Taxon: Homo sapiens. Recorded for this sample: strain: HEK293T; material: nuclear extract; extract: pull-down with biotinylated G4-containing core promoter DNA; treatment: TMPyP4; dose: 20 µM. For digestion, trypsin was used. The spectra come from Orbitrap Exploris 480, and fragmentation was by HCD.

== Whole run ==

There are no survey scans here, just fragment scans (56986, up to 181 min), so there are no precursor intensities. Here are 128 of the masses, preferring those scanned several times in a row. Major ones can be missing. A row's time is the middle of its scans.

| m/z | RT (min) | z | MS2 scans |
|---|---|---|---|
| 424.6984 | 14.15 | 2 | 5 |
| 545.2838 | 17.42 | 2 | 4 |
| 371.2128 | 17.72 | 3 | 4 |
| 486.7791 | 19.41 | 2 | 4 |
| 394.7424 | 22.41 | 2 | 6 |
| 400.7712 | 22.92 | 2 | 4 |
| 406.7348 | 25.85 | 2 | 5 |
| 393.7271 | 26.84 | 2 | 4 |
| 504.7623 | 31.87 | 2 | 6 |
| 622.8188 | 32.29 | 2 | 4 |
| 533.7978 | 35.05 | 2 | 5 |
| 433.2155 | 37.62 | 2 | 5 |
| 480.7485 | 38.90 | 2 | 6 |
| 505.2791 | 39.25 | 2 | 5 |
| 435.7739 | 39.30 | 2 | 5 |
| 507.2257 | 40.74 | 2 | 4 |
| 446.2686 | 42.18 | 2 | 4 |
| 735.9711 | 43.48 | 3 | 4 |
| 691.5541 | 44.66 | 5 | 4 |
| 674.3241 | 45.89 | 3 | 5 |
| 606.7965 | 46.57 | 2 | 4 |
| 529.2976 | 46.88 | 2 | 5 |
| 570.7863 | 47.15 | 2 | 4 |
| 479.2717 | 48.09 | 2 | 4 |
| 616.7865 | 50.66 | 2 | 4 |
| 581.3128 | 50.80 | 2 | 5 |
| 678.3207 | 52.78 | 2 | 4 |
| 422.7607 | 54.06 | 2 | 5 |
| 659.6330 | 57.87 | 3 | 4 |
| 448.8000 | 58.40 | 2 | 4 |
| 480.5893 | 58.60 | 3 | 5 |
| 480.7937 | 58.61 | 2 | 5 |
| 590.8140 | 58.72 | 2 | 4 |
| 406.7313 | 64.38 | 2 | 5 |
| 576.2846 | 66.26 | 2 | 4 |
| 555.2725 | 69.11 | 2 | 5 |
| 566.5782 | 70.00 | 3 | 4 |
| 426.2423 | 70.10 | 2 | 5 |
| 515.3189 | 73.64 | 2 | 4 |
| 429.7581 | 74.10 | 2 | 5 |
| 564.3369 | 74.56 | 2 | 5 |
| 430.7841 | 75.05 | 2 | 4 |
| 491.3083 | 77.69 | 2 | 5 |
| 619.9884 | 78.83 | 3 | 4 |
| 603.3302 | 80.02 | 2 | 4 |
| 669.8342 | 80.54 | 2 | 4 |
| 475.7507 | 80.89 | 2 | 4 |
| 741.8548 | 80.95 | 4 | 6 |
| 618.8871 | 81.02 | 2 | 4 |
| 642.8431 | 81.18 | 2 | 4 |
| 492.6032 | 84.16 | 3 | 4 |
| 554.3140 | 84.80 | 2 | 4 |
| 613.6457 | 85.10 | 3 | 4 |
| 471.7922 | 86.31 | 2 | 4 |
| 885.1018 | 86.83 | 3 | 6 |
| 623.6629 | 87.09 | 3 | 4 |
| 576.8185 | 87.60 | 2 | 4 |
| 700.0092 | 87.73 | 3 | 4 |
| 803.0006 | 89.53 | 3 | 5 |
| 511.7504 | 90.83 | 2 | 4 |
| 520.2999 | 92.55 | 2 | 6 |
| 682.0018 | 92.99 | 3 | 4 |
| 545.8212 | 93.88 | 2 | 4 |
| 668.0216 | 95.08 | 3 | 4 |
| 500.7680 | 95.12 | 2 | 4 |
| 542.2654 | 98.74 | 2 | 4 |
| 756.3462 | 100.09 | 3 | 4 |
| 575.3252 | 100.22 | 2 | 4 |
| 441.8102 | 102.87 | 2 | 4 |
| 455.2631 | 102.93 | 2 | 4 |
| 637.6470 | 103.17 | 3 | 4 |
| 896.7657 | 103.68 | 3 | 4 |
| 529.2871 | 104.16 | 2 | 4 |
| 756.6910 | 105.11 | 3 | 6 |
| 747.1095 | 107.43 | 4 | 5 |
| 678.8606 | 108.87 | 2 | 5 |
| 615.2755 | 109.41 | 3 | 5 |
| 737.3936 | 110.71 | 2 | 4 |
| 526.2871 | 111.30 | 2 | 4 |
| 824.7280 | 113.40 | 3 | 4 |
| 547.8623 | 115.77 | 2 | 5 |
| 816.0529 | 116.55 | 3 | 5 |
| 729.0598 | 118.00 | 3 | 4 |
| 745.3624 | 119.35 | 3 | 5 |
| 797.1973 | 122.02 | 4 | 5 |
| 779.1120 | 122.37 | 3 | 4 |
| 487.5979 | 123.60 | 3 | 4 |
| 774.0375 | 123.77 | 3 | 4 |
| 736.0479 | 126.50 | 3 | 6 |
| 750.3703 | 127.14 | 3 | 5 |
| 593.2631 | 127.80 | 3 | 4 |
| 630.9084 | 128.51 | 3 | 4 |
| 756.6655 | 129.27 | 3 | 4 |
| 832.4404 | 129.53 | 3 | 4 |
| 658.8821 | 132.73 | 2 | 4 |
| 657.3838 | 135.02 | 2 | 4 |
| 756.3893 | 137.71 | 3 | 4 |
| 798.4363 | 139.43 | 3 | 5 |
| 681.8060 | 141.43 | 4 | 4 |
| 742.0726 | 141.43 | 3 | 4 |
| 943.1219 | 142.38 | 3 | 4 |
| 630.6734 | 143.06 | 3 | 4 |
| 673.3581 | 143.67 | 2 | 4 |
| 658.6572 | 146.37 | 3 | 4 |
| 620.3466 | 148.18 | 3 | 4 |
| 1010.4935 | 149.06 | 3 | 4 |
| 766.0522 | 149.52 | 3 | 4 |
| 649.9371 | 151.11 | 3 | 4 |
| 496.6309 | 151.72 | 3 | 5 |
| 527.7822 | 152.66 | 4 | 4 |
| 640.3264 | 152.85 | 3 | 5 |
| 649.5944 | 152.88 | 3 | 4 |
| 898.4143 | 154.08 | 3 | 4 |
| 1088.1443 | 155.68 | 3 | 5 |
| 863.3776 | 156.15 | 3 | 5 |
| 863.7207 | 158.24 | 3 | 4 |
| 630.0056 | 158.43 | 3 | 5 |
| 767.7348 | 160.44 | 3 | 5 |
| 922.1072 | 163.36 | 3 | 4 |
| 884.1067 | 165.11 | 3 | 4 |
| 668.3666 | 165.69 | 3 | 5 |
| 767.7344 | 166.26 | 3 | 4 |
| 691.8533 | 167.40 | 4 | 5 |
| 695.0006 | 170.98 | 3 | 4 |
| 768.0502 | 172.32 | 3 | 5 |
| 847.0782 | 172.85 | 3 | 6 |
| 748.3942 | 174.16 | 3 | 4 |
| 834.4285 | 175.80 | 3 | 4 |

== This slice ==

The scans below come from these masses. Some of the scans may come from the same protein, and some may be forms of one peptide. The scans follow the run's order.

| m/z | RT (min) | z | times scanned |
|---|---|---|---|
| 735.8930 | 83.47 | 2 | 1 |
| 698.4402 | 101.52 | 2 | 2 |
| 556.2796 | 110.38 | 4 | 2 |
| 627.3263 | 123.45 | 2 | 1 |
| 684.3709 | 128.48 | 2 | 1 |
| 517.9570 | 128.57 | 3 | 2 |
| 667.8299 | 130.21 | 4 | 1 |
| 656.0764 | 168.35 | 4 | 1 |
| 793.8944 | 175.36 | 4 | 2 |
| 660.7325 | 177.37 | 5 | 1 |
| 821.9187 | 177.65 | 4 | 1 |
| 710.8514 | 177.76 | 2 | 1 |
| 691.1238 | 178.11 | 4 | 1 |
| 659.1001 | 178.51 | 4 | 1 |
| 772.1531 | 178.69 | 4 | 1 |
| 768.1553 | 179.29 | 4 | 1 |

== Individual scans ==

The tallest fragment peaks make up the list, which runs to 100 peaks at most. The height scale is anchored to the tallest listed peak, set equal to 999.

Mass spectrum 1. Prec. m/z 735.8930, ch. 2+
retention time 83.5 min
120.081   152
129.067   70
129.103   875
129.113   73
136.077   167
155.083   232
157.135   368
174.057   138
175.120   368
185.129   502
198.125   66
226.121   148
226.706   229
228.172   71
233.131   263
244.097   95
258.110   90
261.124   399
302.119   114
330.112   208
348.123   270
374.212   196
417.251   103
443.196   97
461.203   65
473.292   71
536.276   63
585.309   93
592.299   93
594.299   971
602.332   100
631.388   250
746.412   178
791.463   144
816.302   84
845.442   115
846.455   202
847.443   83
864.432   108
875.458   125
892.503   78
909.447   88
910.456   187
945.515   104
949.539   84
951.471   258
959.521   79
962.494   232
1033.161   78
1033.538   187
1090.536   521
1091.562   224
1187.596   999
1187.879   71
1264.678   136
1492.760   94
ID: ALVPGASEDTLLER 0.99
From: Unconventional myosin-XVIIIa (MYO18A, Q92614)
Peak identities:
m/z 175.120: y1
m/z 417.251: y3
m/z 631.388: y5
m/z 746.412: y6
m/z 875.458: y7
m/z 962.494: y8
m/z 1033.538: y9
m/z 1090.536: y10
m/z 1187.596: y11
m/z 594.299: y11++
m/z 185.129: b2
m/z 585.309: y11-H2O++
m/z 157.135: a2
m/z 129.067: int(GA)
m/z 155.083: int(PG)
m/z 226.121: int(PGA)

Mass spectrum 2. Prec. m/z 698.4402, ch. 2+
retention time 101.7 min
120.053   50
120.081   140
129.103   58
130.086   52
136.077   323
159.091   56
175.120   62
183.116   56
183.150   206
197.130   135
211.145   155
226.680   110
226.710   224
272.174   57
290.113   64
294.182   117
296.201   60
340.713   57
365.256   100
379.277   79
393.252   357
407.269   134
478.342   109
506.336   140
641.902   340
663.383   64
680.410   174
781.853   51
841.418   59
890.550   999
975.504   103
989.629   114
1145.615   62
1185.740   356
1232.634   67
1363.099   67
ID: LPPVVPLPPPTLR 0.99
From: Unconventional myosin-XVIIIa (MYO18A, Q92614)
Peak identities:
m/z 175.120: y1
m/z 680.410: y6
m/z 340.713: y6++
m/z 890.550: y8
m/z 989.629: y9
m/z 1185.740: y11
m/z 641.902: y12++
m/z 211.145: b2
m/z 407.269: b4
m/z 506.336: b5
m/z 663.383: y6-NH3
m/z 183.150: a2
m/z 478.342: a5
m/z 197.130: int(PV)
m/z 294.182: int(PPV)
m/z 296.201: int(PVV)
m/z 393.252: int(PPVV)

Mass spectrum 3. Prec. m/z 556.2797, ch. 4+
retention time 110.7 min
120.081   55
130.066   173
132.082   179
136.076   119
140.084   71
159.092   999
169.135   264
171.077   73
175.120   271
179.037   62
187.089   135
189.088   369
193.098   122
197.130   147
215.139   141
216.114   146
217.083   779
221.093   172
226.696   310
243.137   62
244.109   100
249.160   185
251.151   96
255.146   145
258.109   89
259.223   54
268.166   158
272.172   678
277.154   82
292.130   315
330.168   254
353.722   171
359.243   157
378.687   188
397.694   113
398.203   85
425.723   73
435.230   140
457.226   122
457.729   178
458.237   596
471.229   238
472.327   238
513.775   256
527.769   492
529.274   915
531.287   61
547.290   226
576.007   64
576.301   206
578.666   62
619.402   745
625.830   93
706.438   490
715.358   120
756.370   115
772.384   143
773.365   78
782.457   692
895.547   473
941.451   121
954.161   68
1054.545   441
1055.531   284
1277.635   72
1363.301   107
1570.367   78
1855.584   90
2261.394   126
ID: LHFVHC(cam)FLPVAEGWAGEPR 0.99
From: Unconventional myosin-XVIIIa (MYO18A, Q92614)
Peak identities:
m/z 175.120: y1
m/z 272.172: y2
m/z 458.237: y4
m/z 529.274: y5
m/z 715.358: y6
m/z 772.384: y7
m/z 251.151: b2
m/z 397.694: b6++
m/z 941.451: b7
m/z 471.229: b7++
m/z 1054.545: b8
m/z 527.769: b8++
m/z 576.301: b9++
m/z 625.830: b10++
m/z 255.146: y2-NH3
m/z 258.109: int(AEG)
m/z 268.166: int(PVA)
m/z 120.081: F immonium
m/z 159.092: W immonium

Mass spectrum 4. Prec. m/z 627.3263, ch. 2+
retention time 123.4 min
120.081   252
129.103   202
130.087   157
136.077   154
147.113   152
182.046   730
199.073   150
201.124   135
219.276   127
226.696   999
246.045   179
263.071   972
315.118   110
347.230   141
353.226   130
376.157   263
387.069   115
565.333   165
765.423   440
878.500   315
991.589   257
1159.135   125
ID: DM(ox)LLAEAFSLK 0.99
From: Unconventional myosin-XVIIIa (MYO18A, Q92614)
Peak identities:
m/z 147.113: y1
m/z 347.230: y3
m/z 565.333: y5
m/z 765.423: y7
m/z 878.500: y8
m/z 991.589: y9
m/z 263.071: b2
m/z 376.157: b3
m/z 129.103: y1-H2O
m/z 130.087: y1-NH3
m/z 199.073: b2-CH4SO
m/z 201.124: int(SL)
m/z 120.081: F immonium

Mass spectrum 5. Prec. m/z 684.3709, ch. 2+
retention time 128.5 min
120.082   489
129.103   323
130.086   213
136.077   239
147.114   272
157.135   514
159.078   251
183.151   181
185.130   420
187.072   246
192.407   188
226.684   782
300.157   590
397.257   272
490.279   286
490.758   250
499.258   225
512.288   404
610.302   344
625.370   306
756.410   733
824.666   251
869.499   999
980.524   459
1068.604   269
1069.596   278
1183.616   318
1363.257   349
ID: LADAQLMLDHLK 0.99
From: Unconventional myosin-XVIIIa (MYO18A, Q92614)
Peak identities:
m/z 147.114: y1
m/z 397.257: y3
m/z 512.288: y4
m/z 625.370: y5
m/z 756.410: y6
m/z 869.499: y7
m/z 1068.604: y9
m/z 1183.616: y10
m/z 185.130: b2
m/z 300.157: b3
m/z 499.258: b5
m/z 129.103: y1-H2O
m/z 130.086: y1-NH3
m/z 980.524: y8-NH3
m/z 490.279: y8-H2O++
m/z 157.135: a2
m/z 159.078: int(AD-CO)
m/z 187.072: int(AD)

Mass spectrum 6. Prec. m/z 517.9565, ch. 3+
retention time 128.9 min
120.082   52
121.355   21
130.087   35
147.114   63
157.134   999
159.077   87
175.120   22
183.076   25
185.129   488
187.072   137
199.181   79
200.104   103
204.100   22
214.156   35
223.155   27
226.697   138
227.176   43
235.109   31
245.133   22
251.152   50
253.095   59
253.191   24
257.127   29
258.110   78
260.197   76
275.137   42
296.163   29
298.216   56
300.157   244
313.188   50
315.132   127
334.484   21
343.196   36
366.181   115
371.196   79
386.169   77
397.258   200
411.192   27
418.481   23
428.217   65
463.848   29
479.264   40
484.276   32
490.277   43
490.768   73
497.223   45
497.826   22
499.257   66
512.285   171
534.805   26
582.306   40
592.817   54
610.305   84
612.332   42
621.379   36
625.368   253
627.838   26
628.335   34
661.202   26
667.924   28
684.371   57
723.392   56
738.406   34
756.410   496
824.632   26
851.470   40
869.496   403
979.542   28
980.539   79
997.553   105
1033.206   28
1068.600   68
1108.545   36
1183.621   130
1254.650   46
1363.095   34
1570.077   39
Compared with scan 5, this peptide measures about 184.12 Da heavier. Shared peaks include scan 5's y1, y3, y4, y5, y6, y7, y9 and y10. Moved by the same mass: that scan's b3 to 484.276 (b5 here).
ID: ALLADAQLMLDHLK 0.99
From: Unconventional myosin-XVIIIa (MYO18A, Q92614)
Peak identities:
m/z 147.114: y1
m/z 260.197: y2
m/z 397.258: y3
m/z 512.285: y4
m/z 625.368: y5
m/z 313.188: y5++
m/z 756.410: y6
m/z 869.496: y7
m/z 997.553: y8
m/z 1068.600: y9
m/z 534.805: y9++
m/z 1183.621: y10
m/z 1254.650: y11
m/z 627.838: y11++
m/z 684.371: y12++
m/z 185.129: b2
m/z 298.216: b3
m/z 484.276: b5
m/z 130.087: y1-NH3
m/z 738.406: y6-H2O
m/z 979.542: y8-H2O
m/z 980.539: y8-NH3
m/z 490.277: y8-H2O++
m/z 490.768: y8-NH3++
m/z 157.134: a2
m/z 159.077: int(AD-CO)
m/z 187.072: int(AD)
m/z 199.181: int(LL-CO)
m/z 200.104: int(AQ)
m/z 223.155: int(HL-CO)
m/z 227.176: int(LL)
m/z 245.133: int(LM)
m/z 251.152: int(HL)
m/z 253.095: int(DH)
m/z 258.110: int(ADA)
m/z 300.157: int(LAD)
m/z 315.132: int(DAQ)
m/z 366.181: int(LDH)
m/z 371.196: int(LADA)
m/z 386.169: int(ADAQ)
m/z 428.217: int(DAQL)
m/z 479.264: int(LDHL)
m/z 497.223: int(MLDH)
m/z 628.335: y11++ iso1

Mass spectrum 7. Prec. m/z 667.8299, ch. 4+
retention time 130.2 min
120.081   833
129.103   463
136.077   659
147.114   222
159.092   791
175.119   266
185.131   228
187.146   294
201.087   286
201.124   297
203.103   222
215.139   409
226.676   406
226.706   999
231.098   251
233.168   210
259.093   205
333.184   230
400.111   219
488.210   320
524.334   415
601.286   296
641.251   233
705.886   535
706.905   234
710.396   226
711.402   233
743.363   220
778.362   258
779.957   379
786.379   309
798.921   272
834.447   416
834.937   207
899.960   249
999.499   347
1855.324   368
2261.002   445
ID: TEEQIAAEEAWNETEKVWLVHR 0.90
From: Unconventional myosin-XVIIIa (MYO18A, Q92614)
Peak identities:
m/z 175.119: y1
m/z 524.334: y4
m/z 705.886: y11++
m/z 798.921: y12++
m/z 834.447: y13++
m/z 231.098: b2
m/z 488.210: b4
m/z 601.286: b5
m/z 743.363: b7
m/z 203.103: a2
m/z 159.092: W immonium

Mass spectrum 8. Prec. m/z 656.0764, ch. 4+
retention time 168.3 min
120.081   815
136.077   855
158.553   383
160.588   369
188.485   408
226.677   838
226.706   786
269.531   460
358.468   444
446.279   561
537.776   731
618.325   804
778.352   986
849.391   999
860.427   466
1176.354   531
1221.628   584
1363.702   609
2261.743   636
ID: RPASEATFNVFYYLLAC(cam)GDGTLR 0.60; else something else 0.40
From: Unconventional myosin-XVIIIa (MYO18A, Q92614), if the peptide is right
Peak identities:
m/z 446.279: y4
m/z 618.325: y6
m/z 778.352: y7
m/z 849.391: y8
m/z 860.427: b8
m/z 120.081: F immonium
m/z 136.077: Y immonium

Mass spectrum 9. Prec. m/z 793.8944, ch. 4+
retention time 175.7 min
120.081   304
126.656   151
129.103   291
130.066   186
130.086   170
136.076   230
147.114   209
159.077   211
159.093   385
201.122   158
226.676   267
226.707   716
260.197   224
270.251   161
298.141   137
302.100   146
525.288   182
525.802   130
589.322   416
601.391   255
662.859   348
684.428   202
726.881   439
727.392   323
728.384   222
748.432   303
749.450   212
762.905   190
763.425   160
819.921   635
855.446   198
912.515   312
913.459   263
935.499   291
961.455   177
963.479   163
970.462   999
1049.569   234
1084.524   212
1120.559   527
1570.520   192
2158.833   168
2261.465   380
ID: RLEEASLLHQFQADADDIDAWM(ox)LDILK 0.99
From: Spectrin beta chain, non-erythrocytic 1 (SPTBN1, Q01082)
Peak identities:
m/z 147.114: y1
m/z 260.197: y2
m/z 601.391: y5
m/z 748.432: y6
m/z 1120.559: y9
m/z 912.515: b8
m/z 1049.569: b9
m/z 525.288: b9++
m/z 589.322: b10++
m/z 662.859: b11++
m/z 726.881: b12++
m/z 819.921: b14++
m/z 855.446: b15++
m/z 970.462: b17++
m/z 1084.524: b19++
m/z 129.103: y1-H2O
m/z 130.086: y1-NH3
m/z 684.428: y6-CH4SO
m/z 961.455: b17-H2O++
m/z 159.077: int(AS)
m/z 201.122: int(SL)
m/z 302.100: int(DAD)
m/z 120.081: F immonium
m/z 159.093: W immonium

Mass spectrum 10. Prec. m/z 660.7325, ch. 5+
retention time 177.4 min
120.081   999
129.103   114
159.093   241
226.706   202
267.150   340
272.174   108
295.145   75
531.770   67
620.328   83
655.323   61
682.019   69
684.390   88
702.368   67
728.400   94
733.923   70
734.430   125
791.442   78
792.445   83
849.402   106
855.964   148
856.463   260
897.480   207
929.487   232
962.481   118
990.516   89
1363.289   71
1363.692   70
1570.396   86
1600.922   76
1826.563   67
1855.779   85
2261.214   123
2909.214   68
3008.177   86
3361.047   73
ID: FFSMVRDLM(ox)LWM(ox)EDVIRQIEAQEKPR 0.45; else FFSM(ox)VRDLMLWM(ox)EDVIRQIEAQEKPR 0.40; else something else 0.15
Same sequence; the site is what is uncertain.
From: Spectrin beta chain, non-erythrocytic 1 (SPTBN1, Q01082)
Peak identities under the best match:
m/z 272.174: y2
m/z 728.400: y6
m/z 684.390: y11++
m/z 733.923: y12++
m/z 791.442: y13++
m/z 855.964: y14++
m/z 929.487: y15++
m/z 682.019: y16+++
m/z 295.145: b2
m/z 897.480: y15-CH4SO++
m/z 267.150: a2
m/z 120.081: F immonium
m/z 159.093: W immonium
m/z 734.430: y12++ iso1
m/z 856.463: y14++ iso1

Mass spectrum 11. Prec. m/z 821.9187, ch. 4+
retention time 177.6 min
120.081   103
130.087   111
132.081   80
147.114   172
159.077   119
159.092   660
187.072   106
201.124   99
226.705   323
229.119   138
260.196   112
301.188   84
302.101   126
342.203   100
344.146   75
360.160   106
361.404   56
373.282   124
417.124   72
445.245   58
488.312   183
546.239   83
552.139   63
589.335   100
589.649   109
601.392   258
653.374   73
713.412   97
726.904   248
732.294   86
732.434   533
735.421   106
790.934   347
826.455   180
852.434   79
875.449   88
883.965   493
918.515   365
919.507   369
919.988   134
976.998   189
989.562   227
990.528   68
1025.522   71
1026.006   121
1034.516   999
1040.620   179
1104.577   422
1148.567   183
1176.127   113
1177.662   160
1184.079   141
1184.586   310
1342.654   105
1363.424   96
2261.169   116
Relative to scan 9, this peptide measures about 112.10 Da heavier. Recurring here: that scan's y1, y2 and y5.
ID: KRLEEASLLHQFQADADDIDAWMLDILK 0.99
From: Spectrin beta chain, non-erythrocytic 1 (SPTBN1, Q01082)
Peak identities:
m/z 147.114: y1
m/z 260.196: y2
m/z 373.282: y3
m/z 488.312: y4
m/z 601.392: y5
m/z 732.434: y6
m/z 918.515: y7
m/z 989.562: y8
m/z 1104.577: y9
m/z 1040.620: b9
m/z 1177.662: b10
m/z 589.335: b10++
m/z 653.374: b11++
m/z 726.904: b12++
m/z 790.934: b13++
m/z 826.455: b14++
m/z 883.965: b15++
m/z 589.649: b15+++
m/z 976.998: b17++
m/z 1034.516: b18++
m/z 1148.567: b20++
m/z 1184.079: b21++
m/z 1342.654: b23++
m/z 130.087: y1-NH3
m/z 875.449: b15-NH3++
m/z 1025.522: b18-H2O++
m/z 1026.006: b18-NH3++
m/z 159.077: int(AS)
m/z 187.072: int(AD)
m/z 201.124: int(SL)
m/z 229.119: int(DI)
m/z 302.101: int(DAD)
m/z 342.203: int(LDI)
m/z 344.146: int(DDI)
m/z 360.160: int(MLD)
m/z 417.124: int(DADD)
m/z 546.239: int(WMLD)
m/z 120.081: F immonium
m/z 159.092: W immonium
m/z 1184.586: b21++ iso1

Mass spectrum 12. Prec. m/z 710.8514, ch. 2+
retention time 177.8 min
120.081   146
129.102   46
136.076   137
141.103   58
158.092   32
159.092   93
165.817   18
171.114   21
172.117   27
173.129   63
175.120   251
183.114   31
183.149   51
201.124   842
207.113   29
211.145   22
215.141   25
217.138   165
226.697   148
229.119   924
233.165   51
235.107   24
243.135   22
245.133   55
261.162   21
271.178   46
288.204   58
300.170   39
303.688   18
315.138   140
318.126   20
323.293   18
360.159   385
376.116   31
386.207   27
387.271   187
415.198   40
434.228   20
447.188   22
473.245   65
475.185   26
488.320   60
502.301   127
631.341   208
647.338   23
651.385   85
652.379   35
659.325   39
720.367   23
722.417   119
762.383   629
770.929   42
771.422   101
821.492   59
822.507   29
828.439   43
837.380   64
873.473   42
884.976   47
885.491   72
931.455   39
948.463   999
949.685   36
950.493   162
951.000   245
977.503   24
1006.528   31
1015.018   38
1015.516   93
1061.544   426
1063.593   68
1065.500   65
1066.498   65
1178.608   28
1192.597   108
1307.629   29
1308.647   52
ID: DLMLWMEDVIR 0.99
From: Spectrin beta chain, non-erythrocytic 1 (SPTBN1, Q01082)
Peak identities:
m/z 175.120: y1
m/z 288.204: y2
m/z 387.271: y3
m/z 502.301: y4
m/z 631.341: y5
m/z 762.383: y6
m/z 948.463: y7
m/z 1061.544: y8
m/z 1192.597: y9
m/z 229.119: b2
m/z 360.159: b3
m/z 473.245: b4
m/z 659.325: b5
m/z 158.092: y1-NH3
m/z 271.178: y2-NH3
m/z 201.124: a2
m/z 217.138: int(LM-CO)
m/z 245.133: int(LM)
m/z 300.170: int(LW)
m/z 318.126: int(WM)
m/z 376.116: int(MED)
m/z 475.185: int(MEDV)
m/z 159.092: W immonium

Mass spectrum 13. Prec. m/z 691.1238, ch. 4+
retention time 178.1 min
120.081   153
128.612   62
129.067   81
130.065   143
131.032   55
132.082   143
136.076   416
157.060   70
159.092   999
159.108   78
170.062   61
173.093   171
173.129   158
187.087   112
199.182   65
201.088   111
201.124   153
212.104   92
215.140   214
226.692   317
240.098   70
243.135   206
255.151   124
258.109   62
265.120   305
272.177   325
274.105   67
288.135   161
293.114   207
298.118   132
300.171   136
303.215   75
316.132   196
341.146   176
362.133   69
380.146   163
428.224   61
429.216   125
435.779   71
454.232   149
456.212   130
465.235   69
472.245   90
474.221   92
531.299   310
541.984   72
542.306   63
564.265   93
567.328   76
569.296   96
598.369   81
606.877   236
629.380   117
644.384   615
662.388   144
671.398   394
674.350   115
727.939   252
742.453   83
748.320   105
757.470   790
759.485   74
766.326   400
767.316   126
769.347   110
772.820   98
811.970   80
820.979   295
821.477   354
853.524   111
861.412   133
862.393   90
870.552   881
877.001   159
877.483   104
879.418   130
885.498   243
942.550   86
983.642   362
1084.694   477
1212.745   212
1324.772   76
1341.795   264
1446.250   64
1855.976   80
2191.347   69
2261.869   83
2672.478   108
ID: YESLASDLLEWIEQTIIILNNRK 0.99
From: Spectrin beta chain, non-erythrocytic 1 (SPTBN1, Q01082)
Peak identities:
m/z 303.215: y2
m/z 531.299: y4
m/z 644.384: y5
m/z 757.470: y6
m/z 870.552: y7
m/z 435.779: y7++
m/z 983.642: y8
m/z 1084.694: y9
m/z 1212.745: y10
m/z 606.877: y10++
m/z 1341.795: y11
m/z 671.398: y11++
m/z 727.939: y12++
m/z 820.979: y13++
m/z 885.498: y14++
m/z 293.114: b2
m/z 380.146: b3
m/z 564.265: b5
m/z 766.326: b7
m/z 879.418: b8
m/z 853.524: y7-NH3
m/z 598.369: y10-NH3++
m/z 1324.772: y11-NH3
m/z 662.388: y11-H2O++
m/z 811.970: y13-H2O++
m/z 362.133: b3-H2O
m/z 748.320: b7-H2O
m/z 265.120: a2
m/z 173.129: int(SL-CO)
m/z 201.124: int(SL)
m/z 215.140: int(TI)
m/z 240.098: int(EQ-H2O)
m/z 243.135: int(LE)
m/z 258.109: int(EQ)
m/z 272.177: int(WI-CO)
m/z 274.105: int(ASD)
m/z 288.135: int(EW-CO)
m/z 298.118: int(EW-H2O)
m/z 300.171: int(WI)
m/z 316.132: int(EW)
m/z 429.216: int(LEW)
m/z 136.076: Y immonium
m/z 159.092: W immonium
m/z 821.477: y13++ iso1

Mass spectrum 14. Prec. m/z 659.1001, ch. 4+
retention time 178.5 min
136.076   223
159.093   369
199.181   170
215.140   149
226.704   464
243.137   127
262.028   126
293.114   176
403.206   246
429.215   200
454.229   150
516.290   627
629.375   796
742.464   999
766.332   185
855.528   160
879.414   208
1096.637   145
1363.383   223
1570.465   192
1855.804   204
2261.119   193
Compared with scan 13, this peptide measures about 128.09 Da lighter. The peaks in common include scan 13's b2, b7 and b8. Moved by the same mass: scan 13's y4 to 403.206 (y3 here), y5 to 516.290 (y4 here), y6 to 629.375 (y5 here), y7 to 742.464 (y6 here).
ID: YESLASDLLEWIEQTIIILNNR 0.90
From: Spectrin beta chain, non-erythrocytic 1 (SPTBN1, Q01082)
Peak identities:
m/z 403.206: y3
m/z 516.290: y4
m/z 629.375: y5
m/z 742.464: y6
m/z 293.114: b2
m/z 766.332: b7
m/z 879.414: b8
m/z 215.140: int(TI)
m/z 429.215: int(LEW)
m/z 136.076: Y immonium
m/z 159.093: W immonium

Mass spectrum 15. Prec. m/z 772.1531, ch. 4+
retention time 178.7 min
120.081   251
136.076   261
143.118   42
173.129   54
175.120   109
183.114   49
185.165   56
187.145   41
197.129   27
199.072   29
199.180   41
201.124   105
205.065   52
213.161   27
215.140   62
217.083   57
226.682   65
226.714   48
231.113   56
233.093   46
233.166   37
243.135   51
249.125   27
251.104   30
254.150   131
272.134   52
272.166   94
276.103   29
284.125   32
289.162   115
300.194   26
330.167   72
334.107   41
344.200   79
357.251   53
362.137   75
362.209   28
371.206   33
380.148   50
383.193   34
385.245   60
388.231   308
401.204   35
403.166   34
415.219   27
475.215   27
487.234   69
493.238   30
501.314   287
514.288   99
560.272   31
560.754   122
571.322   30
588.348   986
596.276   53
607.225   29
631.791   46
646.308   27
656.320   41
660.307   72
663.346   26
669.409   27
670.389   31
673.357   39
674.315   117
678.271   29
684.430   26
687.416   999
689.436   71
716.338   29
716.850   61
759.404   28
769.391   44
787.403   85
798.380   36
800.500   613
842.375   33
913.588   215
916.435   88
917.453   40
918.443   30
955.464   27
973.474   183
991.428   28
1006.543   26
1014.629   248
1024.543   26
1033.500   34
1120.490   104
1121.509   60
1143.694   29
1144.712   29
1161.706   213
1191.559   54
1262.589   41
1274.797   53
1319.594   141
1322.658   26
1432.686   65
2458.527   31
ID: LSALEC(cam)LEGM(ox)AAGLYSELFTLLVSLVNR 0.99
From: Unconventional myosin-XVIIIa (MYO18A, Q92614)
Peak identities:
m/z 175.120: y1
m/z 289.162: y2
m/z 388.231: y3
m/z 501.314: y4
m/z 588.348: y5
m/z 687.416: y6
m/z 800.500: y7
m/z 913.588: y8
m/z 1014.629: y9
m/z 1161.706: y10
m/z 1274.797: y11
m/z 201.124: b2
m/z 385.245: b4
m/z 514.288: b5
m/z 674.315: b6
m/z 787.403: b7
m/z 916.435: b8
m/z 973.474: b9
m/z 1120.490: b10
m/z 1191.559: b11
m/z 1262.589: b12
m/z 1319.594: b13
m/z 1432.686: b14
m/z 272.134: y2-NH3
m/z 371.206: y3-NH3
m/z 571.322: y5-NH3
m/z 669.409: y6-H2O
m/z 670.389: y6-NH3
m/z 1143.694: y10-H2O
m/z 183.114: b2-H2O
m/z 254.150: b3-H2O
m/z 769.391: b7-H2O
m/z 955.464: b9-H2O
m/z 173.129: a2
m/z 357.251: a4
m/z 759.404: a7
m/z 185.165: int(LV-CO)
m/z 187.145: int(TL-CO)
m/z 197.129: int(TL-H2O)
m/z 199.072: int(SE-H2O)
m/z 205.065: int(GM(ox))
m/z 213.161: int(LV)
m/z 215.140: int(TL)
m/z 217.083: int(SE)
m/z 231.113: int(FT-H2O)
m/z 233.093: int(YS-H2O)
m/z 243.135: int(LE)
m/z 249.125: int(FT)
m/z 251.104: int(YS)
m/z 276.103: int(GM(ox)A)
m/z 300.194: int(LVS)
m/z 330.167: int(SEL)
m/z 334.107: int(EGM(ox))
m/z 344.200: int(LFT-H2O)
m/z 362.137: int(YSE-H2O)
m/z 362.209: int(LFT)
m/z 380.148: int(YSE)
m/z 401.204: int(SALE)
m/z 403.166: int(LEC(cam))
m/z 120.081: F immonium
m/z 136.076: Y immonium

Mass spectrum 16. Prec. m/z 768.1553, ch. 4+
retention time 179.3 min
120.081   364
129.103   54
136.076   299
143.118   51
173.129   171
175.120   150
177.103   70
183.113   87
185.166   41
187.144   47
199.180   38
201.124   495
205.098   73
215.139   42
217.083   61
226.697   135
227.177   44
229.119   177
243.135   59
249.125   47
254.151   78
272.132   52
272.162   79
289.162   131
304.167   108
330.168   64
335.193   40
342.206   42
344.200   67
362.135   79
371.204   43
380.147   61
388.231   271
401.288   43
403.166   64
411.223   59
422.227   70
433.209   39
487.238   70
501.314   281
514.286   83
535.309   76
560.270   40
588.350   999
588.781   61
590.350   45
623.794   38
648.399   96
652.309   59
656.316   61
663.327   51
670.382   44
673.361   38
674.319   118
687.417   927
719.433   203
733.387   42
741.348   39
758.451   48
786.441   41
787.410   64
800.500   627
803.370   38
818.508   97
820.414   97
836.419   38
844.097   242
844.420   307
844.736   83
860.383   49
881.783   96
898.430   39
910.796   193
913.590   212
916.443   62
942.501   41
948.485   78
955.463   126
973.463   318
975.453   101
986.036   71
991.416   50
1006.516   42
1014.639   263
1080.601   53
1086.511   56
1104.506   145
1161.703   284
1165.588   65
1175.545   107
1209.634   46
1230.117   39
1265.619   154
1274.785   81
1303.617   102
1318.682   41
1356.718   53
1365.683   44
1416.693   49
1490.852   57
Compared with scan 15, the neutral mass is about 15.99 Da lighter. The peaks in common include scan 15's y4, y5, y6, y7, y8, y9, y10 and y11. Moved by the same mass: that scan's b10 to 1104.506, b11 to 1175.545, b13 to 1303.617, b14 to 1416.693.
ID: LSALEC(cam)LEGMAAGLYSELFTLLVSLVNR 0.99
From: Unconventional myosin-XVIIIa (MYO18A, Q92614)
Peak identities:
m/z 175.120: y1
m/z 289.162: y2
m/z 388.231: y3
m/z 501.314: y4
m/z 588.350: y5
m/z 687.417: y6
m/z 800.500: y7
m/z 913.590: y8
m/z 1014.639: y9
m/z 1161.703: y10
m/z 1274.785: y11
m/z 1490.852: y13
m/z 201.124: b2
m/z 272.162: b3
m/z 514.286: b5
m/z 674.319: b6
m/z 787.410: b7
m/z 916.443: b8
m/z 973.463: b9
m/z 1104.506: b10
m/z 1175.545: b11
m/z 1303.617: b13
m/z 1416.693: b14
m/z 272.132: y2-NH3
m/z 371.204: y3-NH3
m/z 670.382: y6-NH3
m/z 183.113: b2-H2O
m/z 254.151: b3-H2O
m/z 656.316: b6-H2O
m/z 898.430: b8-H2O
m/z 955.463: b9-H2O
m/z 1086.511: b10-H2O
m/z 173.129: a2
m/z 187.144: int(TL-CO)
m/z 199.180: int(LL-CO)
m/z 215.139: int(TL)
m/z 217.083: int(SE)
m/z 227.177: int(LL)
m/z 243.135: int(LE)
m/z 249.125: int(FT)
m/z 330.168: int(SEL)
m/z 362.135: int(YSE-H2O)
m/z 380.147: int(YSE)
m/z 403.166: int(LEC(cam))
m/z 120.081: F immonium
m/z 136.076: Y immonium
Probable second peptide in the scan: GFVVEVNTTFEDFVAIISSTK/3 at m/z 768.40, with b2 205.098, b3 304.167, y3 335.193, y4 422.227, y5 535.309, y7 719.433, y10 1080.601, y11 1209.634

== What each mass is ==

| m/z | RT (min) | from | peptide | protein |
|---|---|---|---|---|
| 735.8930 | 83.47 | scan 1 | ALVPGASEDTLLER | MYO18A |
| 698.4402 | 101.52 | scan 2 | LPPVVPLPPPTLR | MYO18A |
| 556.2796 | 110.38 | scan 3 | LHFVHC(cam)FLPVAEGWAGEPR | MYO18A |
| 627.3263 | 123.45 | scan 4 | DM(ox)LLAEAFSLK | MYO18A |
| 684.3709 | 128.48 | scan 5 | LADAQLMLDHLK | MYO18A |
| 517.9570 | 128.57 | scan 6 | ALLADAQLMLDHLK | MYO18A |
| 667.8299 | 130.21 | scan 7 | TEEQIAAEEAWNETEKVWLVHR | MYO18A |
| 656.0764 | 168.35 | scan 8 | RPASEATFNVFYYLLAC(cam)GDGTLR (uncertain) | MYO18A, if the peptide is right |
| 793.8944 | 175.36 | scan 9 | RLEEASLLHQFQADADDIDAWM(ox)LDILK | SPTBN1 |
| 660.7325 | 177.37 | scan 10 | FFSMVRDLM(ox)LWM(ox)EDVIRQIEAQEKPR (site uncertain) | SPTBN1 |
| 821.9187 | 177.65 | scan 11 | KRLEEASLLHQFQADADDIDAWMLDILK | SPTBN1 |
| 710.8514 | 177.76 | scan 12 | DLMLWMEDVIR | SPTBN1 |
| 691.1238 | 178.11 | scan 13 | YESLASDLLEWIEQTIIILNNRK | SPTBN1 |
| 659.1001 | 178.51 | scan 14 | YESLASDLLEWIEQTIIILNNR | SPTBN1 |
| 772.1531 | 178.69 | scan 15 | LSALEC(cam)LEGM(ox)AAGLYSELFTLLVSLVNR | MYO18A |
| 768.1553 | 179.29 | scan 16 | LSALEC(cam)LEGMAAGLYSELFTLLVSLVNR | MYO18A |

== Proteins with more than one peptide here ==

- Scans 1, 2, 3, 4, 5, 6, 7, 15 and 16: 8 peptides of Unconventional myosin-XVIIIa (MYO18A, Q92614). These scans cover residues 207-219, 336-357, 746-773, 887-900, 1041-1059, 1489-1499 and 1663-1676 of its 2054 residues. Scan 8 may belong here too.
- Scans 9, 10, 11, 12, 13 and 14: 6 peptides of Spectrin beta chain, non-erythrocytic 1 (SPTBN1, Q01082). These scans cover residues 307-329, 738-765 and 1916-1941 of its 2364 residues.